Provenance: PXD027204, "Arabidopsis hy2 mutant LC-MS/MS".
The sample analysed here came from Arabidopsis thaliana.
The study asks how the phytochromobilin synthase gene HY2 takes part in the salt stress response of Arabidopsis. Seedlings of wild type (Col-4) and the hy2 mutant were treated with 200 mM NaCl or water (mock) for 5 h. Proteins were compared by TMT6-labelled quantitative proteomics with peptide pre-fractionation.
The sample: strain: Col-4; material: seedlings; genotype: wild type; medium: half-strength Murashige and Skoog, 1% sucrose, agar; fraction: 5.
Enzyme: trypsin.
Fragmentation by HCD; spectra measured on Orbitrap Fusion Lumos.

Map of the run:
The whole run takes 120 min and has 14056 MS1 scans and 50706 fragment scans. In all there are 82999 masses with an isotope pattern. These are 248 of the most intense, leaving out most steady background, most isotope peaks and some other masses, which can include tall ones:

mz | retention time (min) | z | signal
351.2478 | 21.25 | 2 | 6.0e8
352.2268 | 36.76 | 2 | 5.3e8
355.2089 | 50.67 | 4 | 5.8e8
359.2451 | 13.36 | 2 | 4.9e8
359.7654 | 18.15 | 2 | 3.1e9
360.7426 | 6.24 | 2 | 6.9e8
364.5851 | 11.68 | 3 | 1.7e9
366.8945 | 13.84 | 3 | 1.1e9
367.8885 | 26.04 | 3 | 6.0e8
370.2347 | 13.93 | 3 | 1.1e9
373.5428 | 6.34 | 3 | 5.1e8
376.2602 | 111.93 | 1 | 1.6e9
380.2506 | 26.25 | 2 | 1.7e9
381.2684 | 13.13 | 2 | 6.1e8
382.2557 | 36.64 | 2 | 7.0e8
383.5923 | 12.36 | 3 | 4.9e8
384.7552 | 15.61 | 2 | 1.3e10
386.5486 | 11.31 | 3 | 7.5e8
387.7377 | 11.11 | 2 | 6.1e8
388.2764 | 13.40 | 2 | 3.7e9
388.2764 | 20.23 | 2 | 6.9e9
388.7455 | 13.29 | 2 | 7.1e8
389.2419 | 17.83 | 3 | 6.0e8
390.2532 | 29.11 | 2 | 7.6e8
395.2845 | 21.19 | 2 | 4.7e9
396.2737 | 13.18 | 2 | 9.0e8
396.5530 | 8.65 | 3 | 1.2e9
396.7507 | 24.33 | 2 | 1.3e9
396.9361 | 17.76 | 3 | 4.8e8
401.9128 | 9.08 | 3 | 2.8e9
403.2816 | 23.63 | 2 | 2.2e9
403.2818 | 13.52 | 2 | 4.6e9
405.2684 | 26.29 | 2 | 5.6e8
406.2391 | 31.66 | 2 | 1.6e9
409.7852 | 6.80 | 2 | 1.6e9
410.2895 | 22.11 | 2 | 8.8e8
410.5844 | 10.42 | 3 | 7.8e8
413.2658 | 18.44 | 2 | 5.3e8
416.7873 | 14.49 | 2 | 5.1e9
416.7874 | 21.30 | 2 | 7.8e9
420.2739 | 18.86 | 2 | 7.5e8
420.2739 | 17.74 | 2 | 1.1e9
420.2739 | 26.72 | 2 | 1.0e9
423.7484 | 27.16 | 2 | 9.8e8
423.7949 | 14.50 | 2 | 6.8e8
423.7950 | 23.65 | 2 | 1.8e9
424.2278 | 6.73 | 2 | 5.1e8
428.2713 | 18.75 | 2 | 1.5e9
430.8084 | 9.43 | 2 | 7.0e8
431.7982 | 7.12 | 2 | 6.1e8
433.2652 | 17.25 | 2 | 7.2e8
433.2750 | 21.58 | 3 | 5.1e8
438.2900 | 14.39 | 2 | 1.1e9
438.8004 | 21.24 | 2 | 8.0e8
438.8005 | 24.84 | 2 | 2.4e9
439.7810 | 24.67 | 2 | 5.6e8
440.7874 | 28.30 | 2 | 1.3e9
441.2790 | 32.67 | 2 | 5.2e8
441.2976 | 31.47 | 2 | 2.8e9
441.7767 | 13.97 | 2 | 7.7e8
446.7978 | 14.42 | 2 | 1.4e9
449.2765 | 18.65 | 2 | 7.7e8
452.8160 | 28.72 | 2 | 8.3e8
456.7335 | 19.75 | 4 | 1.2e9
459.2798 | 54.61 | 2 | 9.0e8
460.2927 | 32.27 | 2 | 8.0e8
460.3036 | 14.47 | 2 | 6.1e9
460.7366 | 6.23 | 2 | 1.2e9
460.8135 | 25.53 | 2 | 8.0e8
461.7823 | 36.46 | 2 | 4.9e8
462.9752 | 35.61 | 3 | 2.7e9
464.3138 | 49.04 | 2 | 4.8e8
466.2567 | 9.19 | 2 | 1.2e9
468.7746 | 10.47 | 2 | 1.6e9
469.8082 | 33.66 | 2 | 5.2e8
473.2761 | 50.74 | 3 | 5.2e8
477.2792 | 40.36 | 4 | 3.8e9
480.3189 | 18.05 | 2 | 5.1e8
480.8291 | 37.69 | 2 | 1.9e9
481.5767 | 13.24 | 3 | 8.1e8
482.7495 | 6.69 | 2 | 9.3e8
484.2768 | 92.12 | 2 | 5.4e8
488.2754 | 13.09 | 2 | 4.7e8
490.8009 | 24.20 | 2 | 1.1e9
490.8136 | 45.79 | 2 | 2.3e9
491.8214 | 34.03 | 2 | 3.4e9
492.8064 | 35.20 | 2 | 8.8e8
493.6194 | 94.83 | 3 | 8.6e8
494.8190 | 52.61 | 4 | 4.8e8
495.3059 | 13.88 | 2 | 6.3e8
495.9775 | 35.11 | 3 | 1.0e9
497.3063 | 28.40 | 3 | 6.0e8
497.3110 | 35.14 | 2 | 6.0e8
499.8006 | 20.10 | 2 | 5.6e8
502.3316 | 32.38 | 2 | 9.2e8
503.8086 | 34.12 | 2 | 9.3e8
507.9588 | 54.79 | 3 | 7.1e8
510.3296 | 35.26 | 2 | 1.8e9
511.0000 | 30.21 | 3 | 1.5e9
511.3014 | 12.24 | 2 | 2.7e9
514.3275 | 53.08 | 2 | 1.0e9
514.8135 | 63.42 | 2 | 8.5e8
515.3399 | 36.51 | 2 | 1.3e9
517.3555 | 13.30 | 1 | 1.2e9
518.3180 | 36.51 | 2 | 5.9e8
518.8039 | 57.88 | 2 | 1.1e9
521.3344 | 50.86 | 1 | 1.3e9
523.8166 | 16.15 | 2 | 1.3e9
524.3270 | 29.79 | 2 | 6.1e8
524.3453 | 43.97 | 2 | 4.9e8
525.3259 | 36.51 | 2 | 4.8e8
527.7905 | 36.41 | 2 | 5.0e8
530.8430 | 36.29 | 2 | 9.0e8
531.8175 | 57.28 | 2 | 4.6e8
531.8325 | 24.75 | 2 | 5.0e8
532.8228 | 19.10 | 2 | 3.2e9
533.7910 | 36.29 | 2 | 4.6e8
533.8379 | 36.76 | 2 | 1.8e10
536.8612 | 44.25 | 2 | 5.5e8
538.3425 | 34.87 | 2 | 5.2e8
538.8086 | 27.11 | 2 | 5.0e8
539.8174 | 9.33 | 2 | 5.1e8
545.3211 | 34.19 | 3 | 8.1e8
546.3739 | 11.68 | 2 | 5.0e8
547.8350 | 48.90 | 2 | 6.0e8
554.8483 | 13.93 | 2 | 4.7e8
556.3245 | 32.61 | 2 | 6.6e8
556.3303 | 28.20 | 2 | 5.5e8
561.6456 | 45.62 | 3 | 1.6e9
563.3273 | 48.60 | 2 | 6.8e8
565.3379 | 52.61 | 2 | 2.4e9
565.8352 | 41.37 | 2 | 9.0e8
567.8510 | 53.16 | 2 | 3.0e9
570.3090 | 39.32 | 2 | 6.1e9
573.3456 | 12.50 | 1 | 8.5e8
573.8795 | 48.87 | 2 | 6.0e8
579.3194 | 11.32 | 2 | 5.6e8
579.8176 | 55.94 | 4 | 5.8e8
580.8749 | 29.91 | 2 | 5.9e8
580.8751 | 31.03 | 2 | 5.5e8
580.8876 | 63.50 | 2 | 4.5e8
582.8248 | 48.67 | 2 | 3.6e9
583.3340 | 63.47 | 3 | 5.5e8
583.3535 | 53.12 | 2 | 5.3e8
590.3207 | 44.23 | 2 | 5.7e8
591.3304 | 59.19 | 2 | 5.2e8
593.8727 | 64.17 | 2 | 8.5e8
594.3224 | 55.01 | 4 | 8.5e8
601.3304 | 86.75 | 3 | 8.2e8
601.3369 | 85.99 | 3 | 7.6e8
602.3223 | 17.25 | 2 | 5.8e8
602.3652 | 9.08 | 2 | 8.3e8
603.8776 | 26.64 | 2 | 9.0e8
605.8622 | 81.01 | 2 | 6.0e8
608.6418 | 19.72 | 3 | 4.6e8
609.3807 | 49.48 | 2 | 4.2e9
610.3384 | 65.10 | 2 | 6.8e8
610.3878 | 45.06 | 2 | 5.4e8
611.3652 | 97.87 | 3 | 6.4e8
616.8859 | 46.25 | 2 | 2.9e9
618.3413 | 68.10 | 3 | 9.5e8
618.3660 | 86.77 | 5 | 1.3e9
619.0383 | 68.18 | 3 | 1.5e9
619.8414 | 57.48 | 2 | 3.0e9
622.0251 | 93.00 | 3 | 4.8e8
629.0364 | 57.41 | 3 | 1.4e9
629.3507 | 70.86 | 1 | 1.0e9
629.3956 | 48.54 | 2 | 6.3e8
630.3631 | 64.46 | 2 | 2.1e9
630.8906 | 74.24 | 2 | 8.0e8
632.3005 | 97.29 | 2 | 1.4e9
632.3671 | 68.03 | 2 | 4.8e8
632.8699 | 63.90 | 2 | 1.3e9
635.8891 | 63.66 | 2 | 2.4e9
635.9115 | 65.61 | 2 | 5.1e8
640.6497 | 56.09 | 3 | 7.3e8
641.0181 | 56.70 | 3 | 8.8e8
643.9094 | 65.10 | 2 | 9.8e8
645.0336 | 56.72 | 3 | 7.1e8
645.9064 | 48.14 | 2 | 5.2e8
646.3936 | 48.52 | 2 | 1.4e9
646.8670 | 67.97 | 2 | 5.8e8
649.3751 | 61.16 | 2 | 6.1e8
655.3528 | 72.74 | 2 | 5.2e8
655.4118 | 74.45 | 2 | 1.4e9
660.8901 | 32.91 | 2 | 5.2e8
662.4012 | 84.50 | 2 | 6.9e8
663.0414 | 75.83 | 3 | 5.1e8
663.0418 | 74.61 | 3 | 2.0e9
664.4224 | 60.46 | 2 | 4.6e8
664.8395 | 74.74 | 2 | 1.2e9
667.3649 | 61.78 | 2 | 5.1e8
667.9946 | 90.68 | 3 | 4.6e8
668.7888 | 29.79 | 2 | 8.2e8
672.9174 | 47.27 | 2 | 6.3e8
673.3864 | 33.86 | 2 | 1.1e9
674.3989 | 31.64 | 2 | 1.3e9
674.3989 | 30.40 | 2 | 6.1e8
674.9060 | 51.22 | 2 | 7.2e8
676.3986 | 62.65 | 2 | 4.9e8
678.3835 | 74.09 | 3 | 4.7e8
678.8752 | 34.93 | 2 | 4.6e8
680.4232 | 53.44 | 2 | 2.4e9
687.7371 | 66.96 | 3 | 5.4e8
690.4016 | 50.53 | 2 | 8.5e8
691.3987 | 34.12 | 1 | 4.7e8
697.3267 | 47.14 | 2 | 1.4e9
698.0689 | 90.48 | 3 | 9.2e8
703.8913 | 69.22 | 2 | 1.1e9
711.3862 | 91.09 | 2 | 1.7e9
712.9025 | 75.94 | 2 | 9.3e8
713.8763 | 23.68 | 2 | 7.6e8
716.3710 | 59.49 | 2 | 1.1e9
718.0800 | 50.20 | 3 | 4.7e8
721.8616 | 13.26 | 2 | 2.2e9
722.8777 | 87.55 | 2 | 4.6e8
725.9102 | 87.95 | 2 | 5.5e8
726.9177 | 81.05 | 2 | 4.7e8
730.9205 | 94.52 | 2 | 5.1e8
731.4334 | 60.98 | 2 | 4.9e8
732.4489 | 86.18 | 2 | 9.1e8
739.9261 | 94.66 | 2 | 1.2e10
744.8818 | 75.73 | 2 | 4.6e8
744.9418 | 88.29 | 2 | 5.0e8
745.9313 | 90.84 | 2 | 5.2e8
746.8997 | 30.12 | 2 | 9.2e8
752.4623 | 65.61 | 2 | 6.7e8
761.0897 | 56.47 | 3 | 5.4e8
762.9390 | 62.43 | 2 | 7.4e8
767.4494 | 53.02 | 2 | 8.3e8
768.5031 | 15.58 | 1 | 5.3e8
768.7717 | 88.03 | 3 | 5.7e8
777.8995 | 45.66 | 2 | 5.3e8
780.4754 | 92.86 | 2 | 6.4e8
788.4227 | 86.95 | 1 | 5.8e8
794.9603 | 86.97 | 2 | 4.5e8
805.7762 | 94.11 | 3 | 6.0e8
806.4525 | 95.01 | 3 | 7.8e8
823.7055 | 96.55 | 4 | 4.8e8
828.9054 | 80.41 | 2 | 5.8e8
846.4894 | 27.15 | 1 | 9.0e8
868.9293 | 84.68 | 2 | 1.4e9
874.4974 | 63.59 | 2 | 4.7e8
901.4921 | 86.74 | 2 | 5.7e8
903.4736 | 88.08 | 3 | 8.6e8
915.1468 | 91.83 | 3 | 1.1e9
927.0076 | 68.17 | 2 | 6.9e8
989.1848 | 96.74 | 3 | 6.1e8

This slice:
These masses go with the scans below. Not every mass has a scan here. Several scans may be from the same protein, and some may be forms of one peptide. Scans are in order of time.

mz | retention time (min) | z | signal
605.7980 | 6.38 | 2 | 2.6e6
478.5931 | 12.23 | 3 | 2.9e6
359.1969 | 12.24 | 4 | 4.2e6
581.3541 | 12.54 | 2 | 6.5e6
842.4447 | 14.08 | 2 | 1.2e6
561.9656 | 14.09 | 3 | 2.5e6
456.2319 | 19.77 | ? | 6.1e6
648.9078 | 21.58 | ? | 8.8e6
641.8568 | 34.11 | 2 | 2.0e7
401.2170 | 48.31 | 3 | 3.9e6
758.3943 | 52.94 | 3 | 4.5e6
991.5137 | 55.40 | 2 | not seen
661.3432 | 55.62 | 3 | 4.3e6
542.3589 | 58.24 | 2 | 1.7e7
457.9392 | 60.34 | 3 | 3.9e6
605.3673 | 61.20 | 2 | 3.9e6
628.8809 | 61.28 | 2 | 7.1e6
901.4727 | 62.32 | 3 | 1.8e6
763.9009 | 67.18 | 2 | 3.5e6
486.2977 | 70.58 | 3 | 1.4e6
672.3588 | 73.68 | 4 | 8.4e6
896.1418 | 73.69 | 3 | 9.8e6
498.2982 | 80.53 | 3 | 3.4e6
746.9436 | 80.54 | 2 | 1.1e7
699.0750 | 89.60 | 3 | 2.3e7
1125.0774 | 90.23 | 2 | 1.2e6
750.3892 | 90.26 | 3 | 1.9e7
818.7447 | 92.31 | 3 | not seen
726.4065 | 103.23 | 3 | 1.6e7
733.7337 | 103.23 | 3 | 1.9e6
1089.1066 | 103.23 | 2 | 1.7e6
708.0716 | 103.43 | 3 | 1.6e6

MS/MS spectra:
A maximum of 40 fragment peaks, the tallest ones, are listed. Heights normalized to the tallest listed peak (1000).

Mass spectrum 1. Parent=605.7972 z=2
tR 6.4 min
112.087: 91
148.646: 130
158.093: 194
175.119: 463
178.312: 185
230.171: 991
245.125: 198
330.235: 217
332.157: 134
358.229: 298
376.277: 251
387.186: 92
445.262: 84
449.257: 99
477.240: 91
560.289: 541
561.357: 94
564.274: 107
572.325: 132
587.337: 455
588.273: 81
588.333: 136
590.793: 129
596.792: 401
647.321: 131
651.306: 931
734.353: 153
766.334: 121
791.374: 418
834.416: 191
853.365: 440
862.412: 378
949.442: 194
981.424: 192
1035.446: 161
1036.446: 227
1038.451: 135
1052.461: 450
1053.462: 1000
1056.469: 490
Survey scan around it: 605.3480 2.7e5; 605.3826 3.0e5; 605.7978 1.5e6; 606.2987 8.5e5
Ions assigned: 230.17 = tag ion | 651.31 = y7 | 560.29 = b3 | 175.12 = y1 | 853.37 = y9 | 791.37 = b6 | 596.79 = precursor-H2O^2+ | 862.41 = b7 | 358.23 = b1 | 330.24 = a1 | 245.13 = y2-NH3 | 158.09 = y1-NH3 | 949.44 = b8 | 834.42 = a7 | 734.35 = b5 | 332.16 = y3-NH3 | 647.32 = b4 | 766.33 = y8 | 564.27 = y6 | 112.09 = imm R-NH3 | 477.24 = y5 | 445.26 = b2
Best hit: (tmt)-QSDSSGASSR
Conf.: 0.99

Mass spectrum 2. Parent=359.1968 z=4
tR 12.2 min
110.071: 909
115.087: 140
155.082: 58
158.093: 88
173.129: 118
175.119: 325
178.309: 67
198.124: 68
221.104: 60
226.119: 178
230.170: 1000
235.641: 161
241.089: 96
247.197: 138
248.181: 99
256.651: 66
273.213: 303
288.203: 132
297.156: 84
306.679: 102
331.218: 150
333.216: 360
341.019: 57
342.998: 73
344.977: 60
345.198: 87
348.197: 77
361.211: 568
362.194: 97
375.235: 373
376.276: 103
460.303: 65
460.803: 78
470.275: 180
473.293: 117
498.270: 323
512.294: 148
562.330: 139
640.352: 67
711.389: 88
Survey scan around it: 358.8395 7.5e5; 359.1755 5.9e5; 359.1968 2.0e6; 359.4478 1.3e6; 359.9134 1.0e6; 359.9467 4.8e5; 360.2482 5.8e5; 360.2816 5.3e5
Ions assigned: 230.17 = tag ion | 110.07 = imm H | 361.21 = b1 | 375.24 = y3 | 333.22 = a1 | 175.12 = y1 | 498.27 = b2 | 470.28 = a2 | 226.12 = int PQ | 512.29 = y4 | 288.20 = y2 | 362.19 = b4^2+ | 158.09 = y1-NH3 | 711.39 = y6 | 297.16 = int PQA | 198.12 = int PQ-CO | 640.35 = y5 | 256.65 = y4^2+
Best hit: (tmt)-MHPQAQHSLR
Conf.: 0.99

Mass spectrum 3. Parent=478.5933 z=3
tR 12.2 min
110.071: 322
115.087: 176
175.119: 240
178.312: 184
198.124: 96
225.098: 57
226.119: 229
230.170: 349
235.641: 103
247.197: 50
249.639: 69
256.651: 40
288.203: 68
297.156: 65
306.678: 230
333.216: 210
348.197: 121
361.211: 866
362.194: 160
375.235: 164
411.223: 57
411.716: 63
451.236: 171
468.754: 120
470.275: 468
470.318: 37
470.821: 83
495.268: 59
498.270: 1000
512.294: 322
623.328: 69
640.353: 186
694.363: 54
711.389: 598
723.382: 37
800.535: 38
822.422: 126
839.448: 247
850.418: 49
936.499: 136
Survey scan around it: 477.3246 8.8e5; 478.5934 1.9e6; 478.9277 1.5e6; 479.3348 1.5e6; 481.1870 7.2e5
Same neutral mass as scan 2, at another charge and at about the same time. The peaks in common include that scan's b4^2+, y1, y2, y3, y4, y4^2+, y5 and y6.
Ions assigned: 498.27 = b2 | 361.21 = b1 | 711.39 = y6 | 470.28 = a2 | 230.17 = tag ion | 110.07 = imm H | 512.29 = y4 | 839.45 = y7 | 175.12 = y1 | 226.12 = int PQ | 333.22 = a1 | 640.35 = y5 | 375.24 = y3 | 362.19 = b4^2+ | 936.50 = y8 | 822.42 = y7-NH3 | 468.75 = y8^2+ | 198.12 = int PQ-CO | 249.64 = b2^2+ | 623.33 = y5-NH3 | 288.20 = y2 | 297.16 = int PQA | 411.72 = y7-NH3^2+ | 495.27 = y4-NH3 | 411.22 = y7-H2O^2+ | 225.10 = int HS | 694.36 = y6-NH3 | 256.65 = y4^2+ | 723.38 = b4
Best hit: (tmt)-MHPQAQHSLR
Conf.: 0.99

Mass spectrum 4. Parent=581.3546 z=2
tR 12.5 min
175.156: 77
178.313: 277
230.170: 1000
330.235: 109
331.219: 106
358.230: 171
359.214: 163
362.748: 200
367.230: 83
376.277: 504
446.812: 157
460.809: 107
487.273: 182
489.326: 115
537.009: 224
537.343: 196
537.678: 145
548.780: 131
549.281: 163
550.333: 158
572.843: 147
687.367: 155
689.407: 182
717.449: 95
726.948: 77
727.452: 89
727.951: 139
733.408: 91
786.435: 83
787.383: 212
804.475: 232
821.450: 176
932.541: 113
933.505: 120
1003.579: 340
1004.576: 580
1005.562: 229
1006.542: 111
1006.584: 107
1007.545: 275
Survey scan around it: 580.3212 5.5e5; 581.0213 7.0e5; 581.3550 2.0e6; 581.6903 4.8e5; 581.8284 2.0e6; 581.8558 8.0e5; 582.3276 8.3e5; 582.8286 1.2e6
Ions assigned: 230.17 = tag ion | 376.28 = y1 | 804.48 = y6 | 358.23 = b1 | 687.37 = b5 | 572.84 = precursor-NH3^2+ | 330.24 = a1 | 717.45 = y5 | 786.44 = b6
Best hit: (tmt)-QSGGQVK(tmt)
Conf.: 0.99

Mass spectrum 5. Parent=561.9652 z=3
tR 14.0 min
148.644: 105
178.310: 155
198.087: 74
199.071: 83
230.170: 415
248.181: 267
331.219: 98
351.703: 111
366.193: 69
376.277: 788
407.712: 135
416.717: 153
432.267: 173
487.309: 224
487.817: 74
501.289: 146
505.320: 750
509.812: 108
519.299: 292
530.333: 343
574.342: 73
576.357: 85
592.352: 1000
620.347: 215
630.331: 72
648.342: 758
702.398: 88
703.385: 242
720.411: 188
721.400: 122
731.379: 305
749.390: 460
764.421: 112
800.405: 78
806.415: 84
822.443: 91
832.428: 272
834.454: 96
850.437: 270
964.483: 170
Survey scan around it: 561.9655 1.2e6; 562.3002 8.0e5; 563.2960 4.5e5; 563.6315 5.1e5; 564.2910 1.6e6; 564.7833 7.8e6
Ions assigned: 592.35 = y3 | 376.28 = y1 | 648.34 = b4 | 505.32 = y2 | 749.39 = b5 | 230.17 = tag ion | 731.38 = b5-H2O | 519.30 = b3 | 832.43 = b6-H2O | 850.44 = b6 | 703.39 = y4-NH3 | 487.31 = y2-H2O | 620.35 = a4 | 720.41 = y4 | 432.27 = b2 | 964.48 = b7 | 501.29 = b3-H2O | 721.40 = a5 | 351.70 = y4-H2O^2+ | 331.22 = b1 | 834.45 = y5 | 822.44 = a6 | 702.40 = y4-H2O | 574.34 = y3-H2O | 630.33 = b4-H2O
Best hit: (tmt)-TTSETTNQSEK(tmt)
Conf.: 0.99

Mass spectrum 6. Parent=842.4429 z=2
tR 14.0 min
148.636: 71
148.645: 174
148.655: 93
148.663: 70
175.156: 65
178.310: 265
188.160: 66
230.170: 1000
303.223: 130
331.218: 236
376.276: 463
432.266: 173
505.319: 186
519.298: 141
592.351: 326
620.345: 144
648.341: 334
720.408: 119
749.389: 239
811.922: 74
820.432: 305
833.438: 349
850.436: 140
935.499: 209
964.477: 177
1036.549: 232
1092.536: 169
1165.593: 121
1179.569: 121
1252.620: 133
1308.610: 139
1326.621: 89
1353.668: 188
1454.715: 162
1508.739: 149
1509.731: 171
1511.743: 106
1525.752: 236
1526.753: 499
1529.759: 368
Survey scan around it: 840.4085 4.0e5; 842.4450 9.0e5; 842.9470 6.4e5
Same neutral mass as scan 5, at another charge and at about the same time. The peaks in common include that scan's b4, b5, b6, b7, y1, y2, y3 and y4.
Ions assigned: 230.17 = tag ion | 376.28 = y1 | 833.44 = precursor-H2O^2+ | 648.34 = b4 | 592.35 = y3 | 749.39 = b5 | 331.22 = b1 | 1036.55 = y7 | 935.50 = y6 | 1353.67 = y10 | 505.32 = y2 | 964.48 = b7 | 432.27 = b2 | 1092.54 = b8 | 620.35 = a4 | 519.30 = b3 | 850.44 = b6 | 1308.61 = b10 | 1252.62 = y9 | 303.22 = a1 | 1165.59 = y8 | 1179.57 = b9 | 720.41 = y4
Best hit: (tmt)-TTSETTNQSEK(tmt)
Conf.: 0.99

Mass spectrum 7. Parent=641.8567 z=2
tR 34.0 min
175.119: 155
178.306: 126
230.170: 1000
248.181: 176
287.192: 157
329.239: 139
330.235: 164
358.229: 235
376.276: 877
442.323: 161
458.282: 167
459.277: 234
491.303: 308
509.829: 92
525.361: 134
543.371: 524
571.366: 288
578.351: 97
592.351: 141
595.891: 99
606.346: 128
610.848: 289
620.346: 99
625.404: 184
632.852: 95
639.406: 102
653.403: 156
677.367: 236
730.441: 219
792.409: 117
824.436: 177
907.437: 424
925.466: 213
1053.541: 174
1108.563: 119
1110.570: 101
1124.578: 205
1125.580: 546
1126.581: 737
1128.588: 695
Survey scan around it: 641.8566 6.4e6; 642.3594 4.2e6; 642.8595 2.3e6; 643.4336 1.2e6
Ions assigned: 230.17 = tag ion | 376.28 = y1 | 907.44 = b7 | 491.30 = y2 | 677.37 = y4 | 358.23 = b2 | 459.28 = b3 | 824.44 = y5 | 330.24 = a2 | 287.19 = b1 | 606.35 = b4 | 792.41 = b6 | 620.35 = y3 | 578.35 = a4 | 632.85 = precursor-H2O^2+
Best hit: (tmt)-GATFGEDK(tmt)
Conf.: 0.99

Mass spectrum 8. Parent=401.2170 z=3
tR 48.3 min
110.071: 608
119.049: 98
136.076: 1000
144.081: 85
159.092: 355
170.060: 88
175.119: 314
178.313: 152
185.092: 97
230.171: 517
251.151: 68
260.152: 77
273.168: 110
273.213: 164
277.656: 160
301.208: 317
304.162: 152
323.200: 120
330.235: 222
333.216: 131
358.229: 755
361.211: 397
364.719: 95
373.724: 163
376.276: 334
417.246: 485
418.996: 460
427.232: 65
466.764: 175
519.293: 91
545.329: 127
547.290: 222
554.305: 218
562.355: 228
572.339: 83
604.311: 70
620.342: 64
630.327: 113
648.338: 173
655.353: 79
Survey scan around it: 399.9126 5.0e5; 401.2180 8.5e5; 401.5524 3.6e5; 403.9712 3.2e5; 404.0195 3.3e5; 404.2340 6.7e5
Ions assigned: 110.07 = imm H | 230.17 = tag ion | 417.25 = y3 | 361.21 = b1 | 159.09 = imm W | 175.12 = y1 | 547.29 = b2 | 554.31 = y4 | 648.34 = b3 | 277.66 = y4^2+ | 304.16 = y2 | 333.22 = a1 | 630.33 = b3-H2O | 519.29 = a2 | 655.35 = y5 | 620.34 = a3
Best hit: (tmt)-MWTHLER
Conf.: 0.99

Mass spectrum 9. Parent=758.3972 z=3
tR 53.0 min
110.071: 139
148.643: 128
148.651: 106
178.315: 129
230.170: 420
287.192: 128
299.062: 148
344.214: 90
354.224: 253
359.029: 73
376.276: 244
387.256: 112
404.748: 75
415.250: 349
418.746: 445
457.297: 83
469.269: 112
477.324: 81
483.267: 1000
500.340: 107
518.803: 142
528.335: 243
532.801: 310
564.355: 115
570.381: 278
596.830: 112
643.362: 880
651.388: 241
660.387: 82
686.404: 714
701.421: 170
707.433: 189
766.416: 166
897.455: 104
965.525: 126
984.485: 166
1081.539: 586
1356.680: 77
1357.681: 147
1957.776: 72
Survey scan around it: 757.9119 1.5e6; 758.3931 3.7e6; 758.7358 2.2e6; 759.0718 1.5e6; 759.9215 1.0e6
Ions assigned: 483.27 = b7^2+ | 1081.54 = y8 | 418.75 = b6^2+ | 230.17 = tag ion | 532.80 = b8^2+ | 570.38 = b4 | 354.22 = b5^2+ | 376.28 = y1 | 651.39 = y4 | 707.43 = b5 | 766.42 = y5 | 984.49 = y7 | 110.07 = imm H | 287.19 = b1 | 965.53 = b7 | 564.36 = y3 | 596.83 = b9^2+ | 897.46 = y6 | 457.30 = b3 | 477.32 = y2
Best hit: (tmt)-GLGLHEEVQPSMDSSTK(tmt)
Conf.: 0.90

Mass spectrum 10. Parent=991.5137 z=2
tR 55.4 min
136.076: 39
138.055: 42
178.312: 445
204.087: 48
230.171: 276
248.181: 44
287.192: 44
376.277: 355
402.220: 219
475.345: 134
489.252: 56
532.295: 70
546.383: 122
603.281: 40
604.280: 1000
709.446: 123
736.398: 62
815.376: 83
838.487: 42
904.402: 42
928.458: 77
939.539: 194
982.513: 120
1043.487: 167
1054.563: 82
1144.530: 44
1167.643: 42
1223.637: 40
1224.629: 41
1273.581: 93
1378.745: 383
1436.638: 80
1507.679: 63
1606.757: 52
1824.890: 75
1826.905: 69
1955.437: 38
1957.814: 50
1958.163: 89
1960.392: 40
Ions assigned: 604.28 = b4 | 1378.75 = y10 | 376.28 = y1 | 230.17 = tag ion | 402.22 = b2 | 939.54 = y6 | 1043.49 = b8 | 475.35 = y2 | 709.45 = y4 | 546.38 = y3 | 982.51 = precursor-H2O^2+ | 1273.58 = b10 | 815.38 = b6 | 1054.56 = y7 | 1436.64 = b11 | 928.46 = b7 | 1507.68 = b12 | 489.25 = b3 | 1606.76 = b13 | 1144.53 = b9 | 287.19 = b1 | 1167.64 = y8 | 838.49 = y5 | 136.08 = imm Y
Best hit: (tmt)-GDSDPNLDTEYAVK(tmt)
Conf.: 0.99

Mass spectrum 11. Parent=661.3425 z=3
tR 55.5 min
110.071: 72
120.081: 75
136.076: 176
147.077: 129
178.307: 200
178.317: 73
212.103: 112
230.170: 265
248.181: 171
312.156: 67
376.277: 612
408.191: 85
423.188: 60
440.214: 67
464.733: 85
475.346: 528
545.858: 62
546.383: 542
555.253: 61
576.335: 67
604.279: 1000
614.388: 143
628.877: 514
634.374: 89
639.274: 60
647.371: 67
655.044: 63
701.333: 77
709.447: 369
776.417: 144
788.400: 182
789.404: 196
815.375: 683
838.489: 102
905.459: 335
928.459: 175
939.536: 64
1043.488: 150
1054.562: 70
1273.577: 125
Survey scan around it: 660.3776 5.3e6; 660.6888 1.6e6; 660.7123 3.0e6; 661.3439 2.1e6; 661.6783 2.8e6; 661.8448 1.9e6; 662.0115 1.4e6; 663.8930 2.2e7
The same neutral mass as scan 10, at another charge and at about the same time. Shared peaks include that scan's b10, y1, y2, y3, y4, y5, y6 and y7.
Ions assigned: 604.28 = b4 | 815.38 = b6 | 376.28 = y1 | 546.38 = y3 | 475.35 = y2 | 709.45 = y4 | 230.17 = tag ion | 136.08 = imm Y | 928.46 = b7 | 1043.49 = b8 | 1273.58 = b10 | 212.10 = int PN | 838.49 = y5 | 701.33 = b5 | 1054.56 = y7 | 440.21 = int DPNL | 939.54 = y6
Best hit: (tmt)-GDSDPNLDTEYAVK(tmt)
Conf.: 0.99

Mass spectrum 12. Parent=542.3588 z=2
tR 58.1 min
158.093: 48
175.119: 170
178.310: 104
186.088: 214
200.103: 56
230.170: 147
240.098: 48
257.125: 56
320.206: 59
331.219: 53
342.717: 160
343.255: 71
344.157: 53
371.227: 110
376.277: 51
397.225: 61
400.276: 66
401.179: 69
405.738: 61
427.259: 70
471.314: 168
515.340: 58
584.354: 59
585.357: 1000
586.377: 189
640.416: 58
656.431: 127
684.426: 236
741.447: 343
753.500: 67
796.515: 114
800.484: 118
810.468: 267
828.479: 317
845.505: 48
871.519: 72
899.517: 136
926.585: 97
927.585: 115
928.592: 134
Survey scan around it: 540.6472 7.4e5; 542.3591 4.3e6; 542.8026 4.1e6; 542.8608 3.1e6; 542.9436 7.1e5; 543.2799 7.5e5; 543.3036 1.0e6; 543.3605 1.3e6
Ions assigned: 586.38 = b4 | 175.12 = y1 | 230.17 = tag ion | 796.52 = b6 | 753.50 = y7 | 640.42 = y6 | 515.34 = b3 | 331.22 = b1 | 158.09 = y1-NH3
Best hit: (tmt)-TIAAPLLR
Conf.: 0.90

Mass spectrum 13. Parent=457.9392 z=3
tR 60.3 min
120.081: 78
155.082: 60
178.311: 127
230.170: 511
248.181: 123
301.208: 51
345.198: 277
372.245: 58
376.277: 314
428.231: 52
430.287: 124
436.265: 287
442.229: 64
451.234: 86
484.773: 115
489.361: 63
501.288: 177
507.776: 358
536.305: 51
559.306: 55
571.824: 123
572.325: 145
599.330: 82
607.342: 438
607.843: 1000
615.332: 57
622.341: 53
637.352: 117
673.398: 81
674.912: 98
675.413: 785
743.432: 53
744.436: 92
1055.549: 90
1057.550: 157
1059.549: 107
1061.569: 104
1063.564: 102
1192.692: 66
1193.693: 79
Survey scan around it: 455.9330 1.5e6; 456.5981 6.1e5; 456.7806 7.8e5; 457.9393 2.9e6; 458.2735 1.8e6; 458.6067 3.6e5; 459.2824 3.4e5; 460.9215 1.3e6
Ions assigned: none
Best hit: no confident match

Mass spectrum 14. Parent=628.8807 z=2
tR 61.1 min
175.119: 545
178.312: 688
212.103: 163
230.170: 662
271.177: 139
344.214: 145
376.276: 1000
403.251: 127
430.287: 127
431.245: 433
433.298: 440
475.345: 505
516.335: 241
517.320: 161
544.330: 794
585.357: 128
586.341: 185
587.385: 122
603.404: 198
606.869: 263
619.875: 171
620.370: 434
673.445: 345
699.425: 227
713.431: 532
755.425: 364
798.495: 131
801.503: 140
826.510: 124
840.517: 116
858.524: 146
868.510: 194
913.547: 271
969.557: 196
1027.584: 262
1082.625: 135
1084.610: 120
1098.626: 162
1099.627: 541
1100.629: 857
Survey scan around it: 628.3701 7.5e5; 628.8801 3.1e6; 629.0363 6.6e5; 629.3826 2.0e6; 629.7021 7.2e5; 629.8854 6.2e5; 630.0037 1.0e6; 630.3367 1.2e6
Ions assigned: 544.33 = b3 | 230.17 = tag ion | 175.12 = y1 | 713.43 = y6 | 620.37 = precursor-NH3^2+ | 431.25 = b2 | 755.43 = b5 | 913.55 = y8 | 516.34 = a3 | 969.56 = b7 | 868.51 = b6 | 619.88 = precursor-H2O^2+ | 344.21 = b1 | 271.18 = y2-NH3 | 403.25 = a2 | 826.51 = y7 | 840.52 = a6
Best hit: (tmt)-NSIPNLTLR
Conf.: 0.99

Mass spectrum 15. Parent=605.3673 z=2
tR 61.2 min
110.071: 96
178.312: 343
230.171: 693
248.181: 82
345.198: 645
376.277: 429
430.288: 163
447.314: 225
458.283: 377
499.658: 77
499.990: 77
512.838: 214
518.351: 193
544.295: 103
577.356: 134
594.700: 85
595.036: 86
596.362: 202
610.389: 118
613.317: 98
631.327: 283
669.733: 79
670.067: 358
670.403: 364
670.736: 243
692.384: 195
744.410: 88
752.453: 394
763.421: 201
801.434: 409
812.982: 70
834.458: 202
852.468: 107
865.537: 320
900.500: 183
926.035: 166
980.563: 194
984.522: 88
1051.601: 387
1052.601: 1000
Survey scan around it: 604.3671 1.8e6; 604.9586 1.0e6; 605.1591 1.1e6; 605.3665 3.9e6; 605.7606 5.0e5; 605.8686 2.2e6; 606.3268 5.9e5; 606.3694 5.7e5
Ions assigned: 230.17 = tag ion | 345.20 = b1 | 376.28 = y1 | 752.45 = y5 | 458.28 = b2 | 865.54 = y6 | 447.31 = y2 | 834.46 = b6 | 596.36 = precursor-H2O^2+ | 763.42 = b5 | 692.38 = b4 | 518.35 = y3 | 430.29 = a2 | 577.36 = a3
Best hit: (tmt)-DLFSAAK(tmt)
Conf.: 0.70

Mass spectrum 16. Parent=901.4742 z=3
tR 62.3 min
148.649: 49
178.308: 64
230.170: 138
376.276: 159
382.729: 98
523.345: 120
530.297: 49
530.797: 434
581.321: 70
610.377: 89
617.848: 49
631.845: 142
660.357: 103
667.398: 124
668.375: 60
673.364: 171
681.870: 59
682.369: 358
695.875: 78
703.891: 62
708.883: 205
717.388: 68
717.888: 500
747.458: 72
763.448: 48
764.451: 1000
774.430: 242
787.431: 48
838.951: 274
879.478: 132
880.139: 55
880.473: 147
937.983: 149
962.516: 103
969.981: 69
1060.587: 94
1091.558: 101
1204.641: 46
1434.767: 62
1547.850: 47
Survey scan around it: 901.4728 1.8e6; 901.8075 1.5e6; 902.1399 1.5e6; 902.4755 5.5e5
Ions assigned: 764.45 = y5 | 717.89 = b9^2+ | 530.80 = b5^2+ | 682.37 = b8^2+ | 838.95 = b11^2+ | 774.43 = b10^2+ | 708.88 = b9-H2O^2+ | 673.36 = b8-H2O^2+ | 376.28 = y1 | 880.47 = precursor-CH4SO^3+ isotope | 631.85 = b7^2+ | 230.17 = tag ion | 879.48 = y6 | 667.40 = y4 | 523.35 = y2 | 962.52 = y7-CH4SO | 1091.56 = y8-CH4SO | 382.73 = y5^2+ | 1060.59 = b5 | 610.38 = y3 | 747.46 = b2 | 581.32 = b6^2+ | 969.98 = b13^2+ | 1434.77 = b9 | 880.14 = precursor-CH4SO^3+ | 1547.85 = b10 | 1204.64 = y9-CH4SO
Best hit: (tmt)-C(cam)K(tmt)PTDTTTALEM(ox)DPGSFK(tmt)
Conf.: 0.99

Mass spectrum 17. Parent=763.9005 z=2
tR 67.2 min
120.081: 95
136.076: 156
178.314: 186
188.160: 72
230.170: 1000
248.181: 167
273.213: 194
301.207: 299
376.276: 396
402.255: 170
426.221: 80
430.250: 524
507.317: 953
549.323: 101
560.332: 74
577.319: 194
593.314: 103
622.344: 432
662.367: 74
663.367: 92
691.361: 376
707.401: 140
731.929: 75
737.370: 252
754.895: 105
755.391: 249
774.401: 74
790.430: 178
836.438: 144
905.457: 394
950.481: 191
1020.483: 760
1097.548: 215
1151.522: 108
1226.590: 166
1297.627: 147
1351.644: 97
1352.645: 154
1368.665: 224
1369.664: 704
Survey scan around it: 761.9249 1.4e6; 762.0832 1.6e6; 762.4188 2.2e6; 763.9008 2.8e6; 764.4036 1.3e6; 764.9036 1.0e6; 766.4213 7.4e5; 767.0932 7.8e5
Ions assigned: 230.17 = tag ion | 507.32 = y2 | 1020.48 = b7 | 430.25 = b2 | 622.34 = y3 | 376.28 = y1 | 905.46 = b6 | 691.36 = b4 | 301.21 = b1 | 737.37 = y4 | 755.39 = precursor-NH3^2+ | 1097.55 = y7 | 577.32 = b3 | 273.21 = a1 | 950.48 = y6 | 790.43 = b5 | 402.26 = a2 | 1226.59 = y8 | 836.44 = y5 | 1151.52 = b8 | 754.90 = precursor-H2O^2+ | 549.32 = a3 | 120.08 = imm F | 663.37 = a4
Best hit: (tmt)-AEFNVDDMK(tmt)
Conf.: 0.99

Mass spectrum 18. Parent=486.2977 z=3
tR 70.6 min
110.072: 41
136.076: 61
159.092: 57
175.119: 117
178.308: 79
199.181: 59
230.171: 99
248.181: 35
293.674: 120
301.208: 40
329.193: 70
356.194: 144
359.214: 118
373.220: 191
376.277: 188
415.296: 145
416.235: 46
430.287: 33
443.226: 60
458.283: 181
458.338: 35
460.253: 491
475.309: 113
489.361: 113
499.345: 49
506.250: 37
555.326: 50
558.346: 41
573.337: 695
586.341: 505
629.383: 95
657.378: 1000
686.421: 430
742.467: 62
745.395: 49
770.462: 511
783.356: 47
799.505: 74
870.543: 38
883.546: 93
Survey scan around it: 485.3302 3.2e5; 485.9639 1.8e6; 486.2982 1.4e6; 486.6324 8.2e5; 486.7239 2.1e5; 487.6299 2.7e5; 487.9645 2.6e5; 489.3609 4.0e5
Ions assigned: 657.38 = b4 | 573.34 = y5 | 770.46 = b5 | 586.34 = b3 | 460.25 = y4 | 686.42 = y6 | 373.22 = y3 | 458.28 = b2 | 356.19 = y3-NH3 | 359.21 = b1 | 175.12 = y1 | 230.17 = tag ion | 629.38 = a4 | 883.55 = b6 | 799.51 = y7 | 742.47 = a5 | 443.23 = y4-NH3 | 555.33 = y5-H2O | 558.35 = a3 | 870.54 = y8 | 430.29 = a2
Best hit: (tmt)-EVQALILSPTR selected as M+1
Conf.: 0.90

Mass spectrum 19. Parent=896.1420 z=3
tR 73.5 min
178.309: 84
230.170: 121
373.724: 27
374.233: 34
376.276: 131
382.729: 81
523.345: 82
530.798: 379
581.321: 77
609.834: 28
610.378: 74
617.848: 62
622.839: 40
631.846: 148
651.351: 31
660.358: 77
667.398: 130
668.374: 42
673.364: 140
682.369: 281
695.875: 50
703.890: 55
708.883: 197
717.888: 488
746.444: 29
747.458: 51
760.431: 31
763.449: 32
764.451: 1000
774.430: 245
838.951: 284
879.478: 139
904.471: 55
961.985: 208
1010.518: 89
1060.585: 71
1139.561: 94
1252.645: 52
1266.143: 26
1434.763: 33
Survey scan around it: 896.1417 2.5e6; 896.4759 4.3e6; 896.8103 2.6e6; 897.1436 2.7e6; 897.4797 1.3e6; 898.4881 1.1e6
Against scan 16, the neutral mass is about 16.00 Da lighter. Shared peaks include scan 16's b11^2+, y1, y2, y3, y4, y5, y5^2+ and y6. Shifted by that mass, divided by the ion's charge: that scan's b13^2+ to 961.99.
Ions assigned: 764.45 = y5 | 717.89 = b9^2+ | 530.80 = b5^2+ | 838.95 = b11^2+ | 682.37 = b8^2+ | 774.43 = b10^2+ | 961.99 = b13^2+ | 708.88 = b9-H2O^2+ | 631.85 = b7^2+ | 673.36 = b8-H2O^2+ | 879.48 = y6 | 376.28 = y1 | 667.40 = y4 | 230.17 = tag ion | 1139.56 = y8 | 1010.52 = y7 | 523.35 = y2 | 382.73 = y5^2+ | 581.32 = b6^2+ | 610.38 = y3 | 1060.59 = b5 | 904.47 = b12^2+ | 1252.65 = y9 | 747.46 = b2 | 622.84 = b7-H2O^2+ | 374.23 = b2^2+ | 1434.76 = b9 | 746.44 = y5-H2O | 373.72 = y5-H2O^2+
Best hit: (tmt)-C(cam)K(tmt)PTDTTTALEMDPGSFK(tmt)
Conf.: 0.99

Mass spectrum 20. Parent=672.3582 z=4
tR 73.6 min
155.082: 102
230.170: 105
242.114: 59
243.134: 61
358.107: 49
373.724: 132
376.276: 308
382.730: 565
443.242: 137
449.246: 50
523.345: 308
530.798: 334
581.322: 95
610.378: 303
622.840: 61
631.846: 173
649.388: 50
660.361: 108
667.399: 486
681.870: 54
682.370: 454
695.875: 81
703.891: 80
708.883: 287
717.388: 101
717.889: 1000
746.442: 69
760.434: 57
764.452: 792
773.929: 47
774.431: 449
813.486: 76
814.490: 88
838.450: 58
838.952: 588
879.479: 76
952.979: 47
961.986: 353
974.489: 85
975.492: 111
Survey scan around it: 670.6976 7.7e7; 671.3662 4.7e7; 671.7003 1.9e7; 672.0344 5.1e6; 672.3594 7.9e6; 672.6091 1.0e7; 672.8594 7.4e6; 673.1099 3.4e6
The same neutral mass as scan 19, in a different charge state and at about the same time. The peaks in common include scan 19's b13^2+, y1, y2, y3, y4, y5, y5^2+ and y6.
Ions assigned: 717.89 = b9^2+ | 764.45 = y5 | 838.95 = b11^2+ | 382.73 = y5^2+ | 667.40 = y4 | 682.37 = b8^2+ | 774.43 = b10^2+ | 961.99 = b13^2+ | 530.80 = b5^2+ | 523.35 = y2 | 376.28 = y1 | 610.38 = y3 | 708.88 = b9-H2O^2+ | 631.85 = b7^2+ | 373.72 = y5-H2O^2+ | 230.17 = tag ion | 155.08 = int PG | 581.32 = b6^2+ | 879.48 = y6 | 746.44 = y5-H2O | 243.13 = int LE | 622.84 = b7-H2O^2+ | 242.11 = int PGS | 649.39 = y4-H2O | 952.98 = b13-H2O^2+
Best hit: (tmt)-C(cam)K(tmt)PTDTTTALEMDPGSFK(tmt)
Conf.: 0.99

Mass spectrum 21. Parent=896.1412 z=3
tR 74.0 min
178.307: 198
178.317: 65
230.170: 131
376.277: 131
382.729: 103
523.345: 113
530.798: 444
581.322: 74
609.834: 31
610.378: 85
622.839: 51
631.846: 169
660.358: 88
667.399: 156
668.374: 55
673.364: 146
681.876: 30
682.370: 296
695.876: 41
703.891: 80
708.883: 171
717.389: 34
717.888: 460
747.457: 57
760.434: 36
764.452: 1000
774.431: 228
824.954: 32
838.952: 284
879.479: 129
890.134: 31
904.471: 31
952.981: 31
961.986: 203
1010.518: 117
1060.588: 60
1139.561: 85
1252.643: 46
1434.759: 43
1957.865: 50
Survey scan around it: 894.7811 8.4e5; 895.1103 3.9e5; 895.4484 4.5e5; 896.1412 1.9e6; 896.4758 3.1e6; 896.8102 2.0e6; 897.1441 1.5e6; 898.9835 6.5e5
The same neutral mass as scan 20, in a different charge state and at about the same time. Recurring here: that scan's b13^2+, y1, y2, y3, y4, y5, y5^2+ and y6.
Ions assigned: 764.45 = y5 | 717.89 = b9^2+ | 530.80 = b5^2+ | 682.37 = b8^2+ | 838.95 = b11^2+ | 774.43 = b10^2+ | 961.99 = b13^2+ | 708.88 = b9-H2O^2+ | 631.85 = b7^2+ | 667.40 = y4 | 673.36 = b8-H2O^2+ | 230.17 = tag ion | 376.28 = y1 | 879.48 = y6 | 1010.52 = y7 | 523.35 = y2 | 382.73 = y5^2+ | 610.38 = y3 | 1139.56 = y8 | 581.32 = b6^2+ | 1060.59 = b5 | 747.46 = b2 | 622.84 = b7-H2O^2+ | 1252.64 = y9 | 1434.76 = b9 | 904.47 = b12^2+ | 890.13 = precursor-H2O^3+ | 952.98 = b13-H2O^2+
Best hit: (tmt)-C(cam)K(tmt)PTDTTTALEMDPGSFK(tmt)
Conf.: 0.99

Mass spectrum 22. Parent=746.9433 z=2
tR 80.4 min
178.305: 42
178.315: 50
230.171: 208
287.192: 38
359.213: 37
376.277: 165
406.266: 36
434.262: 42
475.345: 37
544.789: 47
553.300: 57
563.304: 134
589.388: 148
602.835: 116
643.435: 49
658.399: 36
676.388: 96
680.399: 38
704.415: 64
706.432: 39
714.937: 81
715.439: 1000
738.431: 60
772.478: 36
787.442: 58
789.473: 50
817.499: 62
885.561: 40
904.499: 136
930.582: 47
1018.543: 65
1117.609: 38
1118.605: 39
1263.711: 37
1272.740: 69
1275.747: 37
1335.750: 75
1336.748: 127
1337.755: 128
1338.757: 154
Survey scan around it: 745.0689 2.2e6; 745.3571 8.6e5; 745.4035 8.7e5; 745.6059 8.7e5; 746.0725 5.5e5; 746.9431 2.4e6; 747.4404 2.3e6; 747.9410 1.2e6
Ions assigned: 230.17 = tag ion | 376.28 = y1 | 589.39 = y3 | 904.50 = b6 | 563.30 = b3 | 676.39 = b4 | 1018.54 = b7 | 704.42 = y4 | 817.50 = y5 | 738.43 = precursor-NH3^2+ | 789.47 = b5 | 930.58 = y6 | 434.26 = b2 | 1118.61 = b8 isotope | 287.19 = b1 | 1117.61 = b8 | 475.35 = y2 | 406.27 = a2
Best hit: (tmt)-GFEIIDNVK(tmt)
Conf.: 0.99

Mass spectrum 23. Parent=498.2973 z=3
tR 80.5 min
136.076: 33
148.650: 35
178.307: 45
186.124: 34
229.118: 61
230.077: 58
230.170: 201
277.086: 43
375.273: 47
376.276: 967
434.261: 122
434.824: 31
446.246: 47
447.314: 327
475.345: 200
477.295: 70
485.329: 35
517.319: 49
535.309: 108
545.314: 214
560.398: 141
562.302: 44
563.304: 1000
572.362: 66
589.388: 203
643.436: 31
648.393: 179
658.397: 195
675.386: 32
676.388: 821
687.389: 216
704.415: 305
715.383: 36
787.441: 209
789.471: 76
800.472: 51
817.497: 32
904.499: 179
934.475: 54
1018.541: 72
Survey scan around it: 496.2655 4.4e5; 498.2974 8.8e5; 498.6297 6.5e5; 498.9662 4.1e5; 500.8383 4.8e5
Same neutral mass as scan 22, at another charge and at about the same time. Shared peaks include scan 22's b5, b6, b7, y1, y2, y3, y4 and y5.
Ions assigned: 563.30 = b3 | 376.28 = y1 | 676.39 = b4 | 704.42 = y4 | 687.39 = y4-NH3 | 589.39 = y3 | 230.17 = tag ion | 475.35 = y2 | 904.50 = b6 | 648.39 = a4 | 434.26 = b2 | 535.31 = a3 | 789.47 = b5 | 1018.54 = b7 | 572.36 = y3-NH3 | 229.12 = int ID | 230.08 = int DN | 800.47 = y5-NH3 | 817.50 = y5
Best hit: (tmt)-GFEIIDNVK(tmt)
Conf.: 0.99

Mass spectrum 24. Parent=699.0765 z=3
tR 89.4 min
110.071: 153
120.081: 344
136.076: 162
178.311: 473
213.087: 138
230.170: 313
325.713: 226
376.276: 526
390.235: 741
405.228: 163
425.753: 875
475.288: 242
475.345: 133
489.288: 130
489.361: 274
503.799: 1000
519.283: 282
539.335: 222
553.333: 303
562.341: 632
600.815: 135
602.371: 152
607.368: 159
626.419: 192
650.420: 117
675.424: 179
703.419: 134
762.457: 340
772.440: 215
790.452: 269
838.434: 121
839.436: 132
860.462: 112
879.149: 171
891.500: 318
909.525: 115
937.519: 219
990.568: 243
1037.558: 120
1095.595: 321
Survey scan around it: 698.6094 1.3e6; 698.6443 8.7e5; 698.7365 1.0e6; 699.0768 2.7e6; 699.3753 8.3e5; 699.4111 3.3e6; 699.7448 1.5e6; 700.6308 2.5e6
Ions assigned: 503.80 = b8^2+ | 425.75 = b6^2+ | 390.24 = b5^2+ | 562.34 = y3 | 376.28 = y1 | 762.46 = y5 | 891.50 = y6 | 230.17 = tag ion | 553.33 = b9^2+ | 990.57 = y7 | 475.29 = b7^2+ | 325.71 = b4^2+ | 675.42 = y4 | 110.07 = imm H | 650.42 = b4
Best hit: (tmt)-ILGHEAVGVVESIGEK(tmt)
Conf.: 0.99
Apparently also in the isolation window: (tmt)-TTGLTSFPDYLVLHM(ox)R, 3+, precursor 699.38. Ions: 489.29 = b3 | 602.37 = b4 | 703.42 = b5 | 790.45 = b6 | 937.52 = b7

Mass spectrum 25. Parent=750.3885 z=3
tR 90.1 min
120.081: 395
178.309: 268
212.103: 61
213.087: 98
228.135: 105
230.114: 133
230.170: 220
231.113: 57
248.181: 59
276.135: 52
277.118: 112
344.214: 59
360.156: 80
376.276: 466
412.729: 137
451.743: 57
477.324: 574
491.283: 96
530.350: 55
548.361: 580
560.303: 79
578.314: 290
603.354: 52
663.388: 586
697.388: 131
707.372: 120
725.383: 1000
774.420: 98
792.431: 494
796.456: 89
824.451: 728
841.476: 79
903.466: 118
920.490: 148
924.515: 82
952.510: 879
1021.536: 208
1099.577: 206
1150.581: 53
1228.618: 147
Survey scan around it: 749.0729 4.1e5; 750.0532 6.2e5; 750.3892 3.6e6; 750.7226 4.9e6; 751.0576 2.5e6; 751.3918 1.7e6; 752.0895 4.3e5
Ions assigned: 725.38 = b4 | 952.51 = b6 | 824.45 = b5 | 663.39 = y4 | 548.36 = y3 | 477.32 = y2 | 792.43 = y5 | 376.28 = y1 | 120.08 = imm F | 578.31 = b3 | 230.17 = tag ion | 1021.54 = y7 | 1099.58 = b7 | 920.49 = y6 | 1228.62 = b8 | 230.11 = int TQ | 697.39 = a4 | 707.37 = b4-H2O | 903.47 = y6-NH3 | 277.12 = int FE | 228.14 = int VQ | 774.42 = y5-H2O | 491.28 = b2 | 796.46 = a5 | 924.52 = a6 | 560.30 = b3-H2O | 212.10 = int TQ-H2O | 344.21 = b1 | 451.74 = y6-H2O^2+ | 530.35 = y3-H2O | 1150.58 = y8 | 276.14 = int QF
Best hit: (tmt)-NFSFVQFETQEDATK(tmt)
Conf.: 0.99

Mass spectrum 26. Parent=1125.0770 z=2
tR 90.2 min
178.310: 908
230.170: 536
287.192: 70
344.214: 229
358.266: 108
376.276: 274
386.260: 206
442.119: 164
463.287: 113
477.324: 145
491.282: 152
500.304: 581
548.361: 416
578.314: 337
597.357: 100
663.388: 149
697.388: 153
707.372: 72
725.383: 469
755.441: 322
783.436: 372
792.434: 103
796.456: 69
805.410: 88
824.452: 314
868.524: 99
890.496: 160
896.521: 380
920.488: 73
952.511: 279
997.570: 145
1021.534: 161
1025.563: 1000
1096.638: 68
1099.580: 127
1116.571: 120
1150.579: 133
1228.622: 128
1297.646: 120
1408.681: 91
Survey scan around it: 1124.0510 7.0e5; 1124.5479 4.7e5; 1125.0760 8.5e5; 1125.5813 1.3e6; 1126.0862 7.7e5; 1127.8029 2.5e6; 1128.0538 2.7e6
Same neutral mass as scan 25, at another charge and at about the same time. The peaks in common include that scan's y1, y2, y3, y4, y5, y6, y7 and y8.
Ions assigned: 230.17 = tag ion | 725.38 = b4 | 548.36 = y3 | 578.31 = b3 | 824.45 = b5 | 952.51 = b6 | 376.28 = y1 | 344.21 = b1 | 1021.53 = y7 | 697.39 = a4 | 491.28 = b2 | 663.39 = y4 | 477.32 = y2 | 1150.58 = y8 | 1228.62 = b8 | 1099.58 = b7 | 1116.57 = precursor-NH3^2+ | 1297.65 = y9 | 463.29 = a2 | 358.27 = y1-H2O | 792.43 = y5 | 1408.68 = y10-NH3 | 920.49 = y6 | 707.37 = b4-H2O | 796.46 = a5
Best hit: (tmt)-NFSFVQFETQEDATK(tmt)
Conf.: 0.99

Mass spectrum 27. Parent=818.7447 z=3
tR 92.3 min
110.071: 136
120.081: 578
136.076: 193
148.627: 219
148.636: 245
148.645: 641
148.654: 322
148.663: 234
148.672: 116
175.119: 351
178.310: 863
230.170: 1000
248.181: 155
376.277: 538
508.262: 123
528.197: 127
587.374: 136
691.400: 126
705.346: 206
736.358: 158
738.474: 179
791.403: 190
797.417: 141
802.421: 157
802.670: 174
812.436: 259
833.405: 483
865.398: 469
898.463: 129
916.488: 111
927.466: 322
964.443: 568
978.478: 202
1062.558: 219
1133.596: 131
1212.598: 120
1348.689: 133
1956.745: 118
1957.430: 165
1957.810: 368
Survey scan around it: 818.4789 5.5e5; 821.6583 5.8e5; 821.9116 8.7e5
Ions assigned: 230.17 = tag ion | 120.08 = imm F | 865.40 = b5 | 175.12 = y1 | 1062.56 = y9 | 978.48 = b6 | 136.08 = imm Y | 736.36 = b4 | 1348.69 = y12 | 1133.60 = y10 | 898.46 = y8-NH3 | 508.26 = b2
Best hit: (tmt)-DYPMELQSQAFEQVSLSPR
Conf.: 0.90

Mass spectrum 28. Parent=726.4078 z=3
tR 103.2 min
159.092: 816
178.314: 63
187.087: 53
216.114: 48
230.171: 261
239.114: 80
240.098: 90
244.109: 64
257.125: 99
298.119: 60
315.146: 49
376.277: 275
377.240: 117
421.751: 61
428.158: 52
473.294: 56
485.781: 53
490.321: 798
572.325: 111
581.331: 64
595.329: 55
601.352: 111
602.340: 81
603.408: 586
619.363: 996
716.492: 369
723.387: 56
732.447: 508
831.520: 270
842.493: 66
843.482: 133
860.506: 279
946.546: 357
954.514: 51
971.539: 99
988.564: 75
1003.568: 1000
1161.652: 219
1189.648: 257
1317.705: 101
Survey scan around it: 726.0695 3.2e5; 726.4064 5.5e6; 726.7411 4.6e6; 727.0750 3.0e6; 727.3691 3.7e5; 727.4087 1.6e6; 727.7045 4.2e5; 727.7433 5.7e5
Ions assigned: 1003.57 = b7 | 619.36 = y3 | 159.09 = imm W | 490.32 = b2 | 603.41 = b3 | 732.45 = y4 | 716.49 = b4 | 946.55 = b6 | 860.51 = y5 | 376.28 = y1 | 831.52 = b5 | 230.17 = tag ion | 1189.65 = b8 | 1161.65 = a8 | 843.48 = y5-NH3 | 377.24 = b1 | 601.35 = y3-H2O | 1317.71 = b9 | 971.54 = y6-NH3 | 257.13 = int QQ | 602.34 = y3-NH3 | 988.56 = y6 | 842.49 = y5-H2O | 244.11 = int GW | 421.75 = y5-H2O^2+ | 473.29 = y2-NH3 | 485.78 = y6-H2O^2+ | 315.15 = int WQ | 216.11 = int GW-CO
Best hit: (tmt)-FLIIDDGWQQIENK(tmt)
Conf.: 0.99

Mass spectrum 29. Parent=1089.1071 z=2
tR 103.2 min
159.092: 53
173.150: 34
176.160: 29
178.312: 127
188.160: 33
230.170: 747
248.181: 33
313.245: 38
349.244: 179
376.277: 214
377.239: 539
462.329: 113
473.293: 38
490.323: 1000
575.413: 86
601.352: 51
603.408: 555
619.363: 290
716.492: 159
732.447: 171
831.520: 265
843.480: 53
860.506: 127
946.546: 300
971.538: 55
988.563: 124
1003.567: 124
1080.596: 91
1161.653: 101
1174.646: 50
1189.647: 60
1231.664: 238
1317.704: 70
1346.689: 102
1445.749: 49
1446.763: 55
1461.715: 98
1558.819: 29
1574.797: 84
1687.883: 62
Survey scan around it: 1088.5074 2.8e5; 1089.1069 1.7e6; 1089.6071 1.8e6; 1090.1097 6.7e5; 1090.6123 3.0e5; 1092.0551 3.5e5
Same neutral mass as scan 28, at another charge and at about the same time. The peaks in common include scan 28's b7, b8, b9, y1, y3, y4, y5 and y6.
Ions assigned: 490.32 = b2 | 230.17 = tag ion | 603.41 = b3 | 377.24 = b1 | 946.55 = b6 | 619.36 = y3 | 831.52 = b5 | 1231.66 = y8 | 376.28 = y1 | 349.24 = a1 | 732.45 = y4 | 716.49 = b4 | 860.51 = y5 | 988.56 = y6 | 1003.57 = b7 | 462.33 = a2 | 1346.69 = y9 | 1161.65 = a8 | 1461.72 = y10 | 1080.60 = precursor-NH3^2+ | 575.41 = a3 | 1574.80 = y11 | 1317.70 = b9 | 1687.88 = b12 | 1189.65 = b8 | 971.54 = y6-NH3 | 159.09 = imm W | 843.48 = y5-NH3 | 601.35 = y3-H2O | 1174.65 = y7 | 473.29 = y2-NH3
Best hit: (tmt)-FLIIDDGWQQIENK(tmt)
Conf.: 0.99

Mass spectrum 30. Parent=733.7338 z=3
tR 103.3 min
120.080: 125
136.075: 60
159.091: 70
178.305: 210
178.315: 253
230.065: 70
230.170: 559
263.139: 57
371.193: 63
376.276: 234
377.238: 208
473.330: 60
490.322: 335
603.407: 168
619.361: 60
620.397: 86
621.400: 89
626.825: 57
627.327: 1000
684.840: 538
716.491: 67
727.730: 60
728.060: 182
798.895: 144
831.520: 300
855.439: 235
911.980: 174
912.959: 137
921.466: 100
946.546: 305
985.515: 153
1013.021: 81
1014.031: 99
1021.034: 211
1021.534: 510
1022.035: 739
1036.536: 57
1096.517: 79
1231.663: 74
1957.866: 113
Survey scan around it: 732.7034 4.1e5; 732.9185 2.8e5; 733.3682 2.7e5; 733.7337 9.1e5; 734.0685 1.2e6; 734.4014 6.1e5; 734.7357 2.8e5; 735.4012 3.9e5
Compared with scan 28, this peptide measures about 21.98 Da heavier. Recurring here: that scan's b1, b2, b3, b4, b5, b6 and y1.
Ions assigned: 627.33 = y8^2+ | 230.17 = tag ion | 684.84 = y9^2+ | 490.32 = b2 | 946.55 = b6 | 831.52 = b5 | 855.44 = y12^2+ | 376.28 = y1 | 377.24 = b1 | 728.06 = precursor-NH3^3+ | 911.98 = y13^2+ | 603.41 = b3 | 798.90 = y11^2+ | 120.08 = imm F | 159.09 = imm W | 716.49 = b4 | 727.73 = precursor-H2O^3+
Best hit: (tmt)-FLIIDDGWQQIENK(tmt) plus a sodium ion in place of a proton (+21.982 Da), site not determined
Conf.: 0.90

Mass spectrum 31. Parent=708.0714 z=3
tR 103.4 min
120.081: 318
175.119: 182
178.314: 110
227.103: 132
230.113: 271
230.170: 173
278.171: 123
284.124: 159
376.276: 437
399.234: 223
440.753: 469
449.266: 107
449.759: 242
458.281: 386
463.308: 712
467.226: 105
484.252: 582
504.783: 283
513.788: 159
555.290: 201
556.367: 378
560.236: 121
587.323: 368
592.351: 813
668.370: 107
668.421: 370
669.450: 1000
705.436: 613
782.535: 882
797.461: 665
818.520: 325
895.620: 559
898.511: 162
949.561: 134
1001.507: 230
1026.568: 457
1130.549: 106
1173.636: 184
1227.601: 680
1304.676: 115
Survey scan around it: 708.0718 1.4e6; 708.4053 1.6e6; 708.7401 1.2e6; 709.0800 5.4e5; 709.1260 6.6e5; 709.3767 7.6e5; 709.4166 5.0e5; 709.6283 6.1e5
Ions assigned: 592.35 = y3 | 463.31 = y2 | 797.46 = b5 | 705.44 = y4 | 1026.57 = b7 | 376.28 = y1 | 458.28 = b2 | 668.42 = b4 | 818.52 = y5 | 120.08 = imm F | 230.11 = int TQ | 1173.64 = b8 | 230.17 = tag ion | 898.51 = b6 | 949.56 = y6 | 1304.68 = b9
Best hit: (tmt)-DIPLETQFMLLESK(tmt)
Conf.: 0.99

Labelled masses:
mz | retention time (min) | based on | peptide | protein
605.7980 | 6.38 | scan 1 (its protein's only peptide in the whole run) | (tmt)-QSDSSGASSR | hypothetical protein (A0A7G2DX04) (rests on one peptide)
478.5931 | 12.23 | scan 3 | (tmt)-MHPQAQHSLR | UBP1A
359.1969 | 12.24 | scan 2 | (tmt)-MHPQAQHSLR | UBP1A
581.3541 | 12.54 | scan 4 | (tmt)-QSGGQVK(tmt) | HFLX
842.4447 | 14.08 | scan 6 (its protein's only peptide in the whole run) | (tmt)-TTSETTNQSEK(tmt) | AUXI1 (rests on one peptide)
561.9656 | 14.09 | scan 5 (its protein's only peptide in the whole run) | (tmt)-TTSETTNQSEK(tmt) | AUXI1 (rests on one peptide)
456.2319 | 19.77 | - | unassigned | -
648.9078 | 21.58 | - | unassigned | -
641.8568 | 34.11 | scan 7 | (tmt)-GATFGEDK(tmt) | UBP1A
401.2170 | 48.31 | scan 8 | (tmt)-MWTHLER | HFLX
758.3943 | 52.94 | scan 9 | (tmt)-GLGLHEEVQPSMDSSTK(tmt) | FTSH4
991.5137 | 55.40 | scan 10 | (tmt)-GDSDPNLDTEYAVK(tmt) | PER56
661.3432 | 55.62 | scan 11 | (tmt)-GDSDPNLDTEYAVK(tmt) | PER56
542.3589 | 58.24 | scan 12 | (tmt)-TIAAPLLR | PER56
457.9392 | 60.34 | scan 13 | unassigned | -
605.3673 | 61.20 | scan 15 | (tmt)-DLFSAAK(tmt) (uncertain) | FTSH4, if the peptide is right
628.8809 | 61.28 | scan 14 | (tmt)-NSIPNLTLR | PER56
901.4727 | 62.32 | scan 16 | (tmt)-C(cam)K(tmt)PTDTTTALEM(ox)DPGSFK(tmt) | PER56 (or a close relative)
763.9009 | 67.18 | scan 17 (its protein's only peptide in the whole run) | (tmt)-AEFNVDDMK(tmt) | ACX1.2 (rests on one peptide)
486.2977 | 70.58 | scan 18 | (tmt)-EVQALILSPTR selected as M+1 | EIF4A3
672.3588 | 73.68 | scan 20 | (tmt)-C(cam)K(tmt)PTDTTTALEMDPGSFK(tmt) | PER56 (or a close relative)
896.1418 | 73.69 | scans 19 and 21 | (tmt)-C(cam)K(tmt)PTDTTTALEMDPGSFK(tmt) | PER56 (or a close relative)
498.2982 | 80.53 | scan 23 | (tmt)-GFEIIDNVK(tmt) | PER56
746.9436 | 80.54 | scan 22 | (tmt)-GFEIIDNVK(tmt) | PER56
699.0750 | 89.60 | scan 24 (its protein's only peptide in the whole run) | (tmt)-ILGHEAVGVVESIGEK(tmt) | At1g22440 (rests on one peptide)
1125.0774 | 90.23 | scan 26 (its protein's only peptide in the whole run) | (tmt)-NFSFVQFETQEDATK(tmt) | RS31 (rests on one peptide)
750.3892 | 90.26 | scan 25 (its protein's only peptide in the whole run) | (tmt)-NFSFVQFETQEDATK(tmt) | RS31 (rests on one peptide)
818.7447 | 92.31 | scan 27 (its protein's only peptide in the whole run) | (tmt)-DYPMELQSQAFEQVSLSPR | IQM4 (rests on one peptide)
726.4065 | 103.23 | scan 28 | (tmt)-FLIIDDGWQQIENK(tmt) | RFS2
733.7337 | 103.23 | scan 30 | (tmt)-FLIIDDGWQQIENK(tmt) with a sodium ion in place of a proton (+21.982 Da); the site is not settled | RFS2
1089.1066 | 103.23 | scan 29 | (tmt)-FLIIDDGWQQIENK(tmt) | RFS2
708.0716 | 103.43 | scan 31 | (tmt)-DIPLETQFMLLESK(tmt) | RFS2

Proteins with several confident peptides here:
- Scans 2, 3 and 7: 2 peptides of Oligouridylate-binding protein 1A (UBP1A, Q9SYG4). These scans cover residues 227-234 and 383-392 of its 426 residues.
- Scans 4 and 8: 2 peptides of GTP binding protein-like (HFLX, Q9FJM0). These scans cover residues 252-265 of its 540 residues.
- Scans 10, 11, 12, 14, 16, 19, 20, 21, 22 and 23: 5 peptides of Peroxidase 56 (PER56, Q9LXG3). These scans cover residues 61-68, 95-112, 218-231 and 236-253 of its 329 residues. 1 of the peptides could also come from a close relative.
- Scans 28, 29, 30 and 31: 2 peptides of Probable galactinol--sucrose galactosyltransferase 2 (RFS2, Q94A08). These scans cover residues 89-102 and 233-246 of its 773 residues.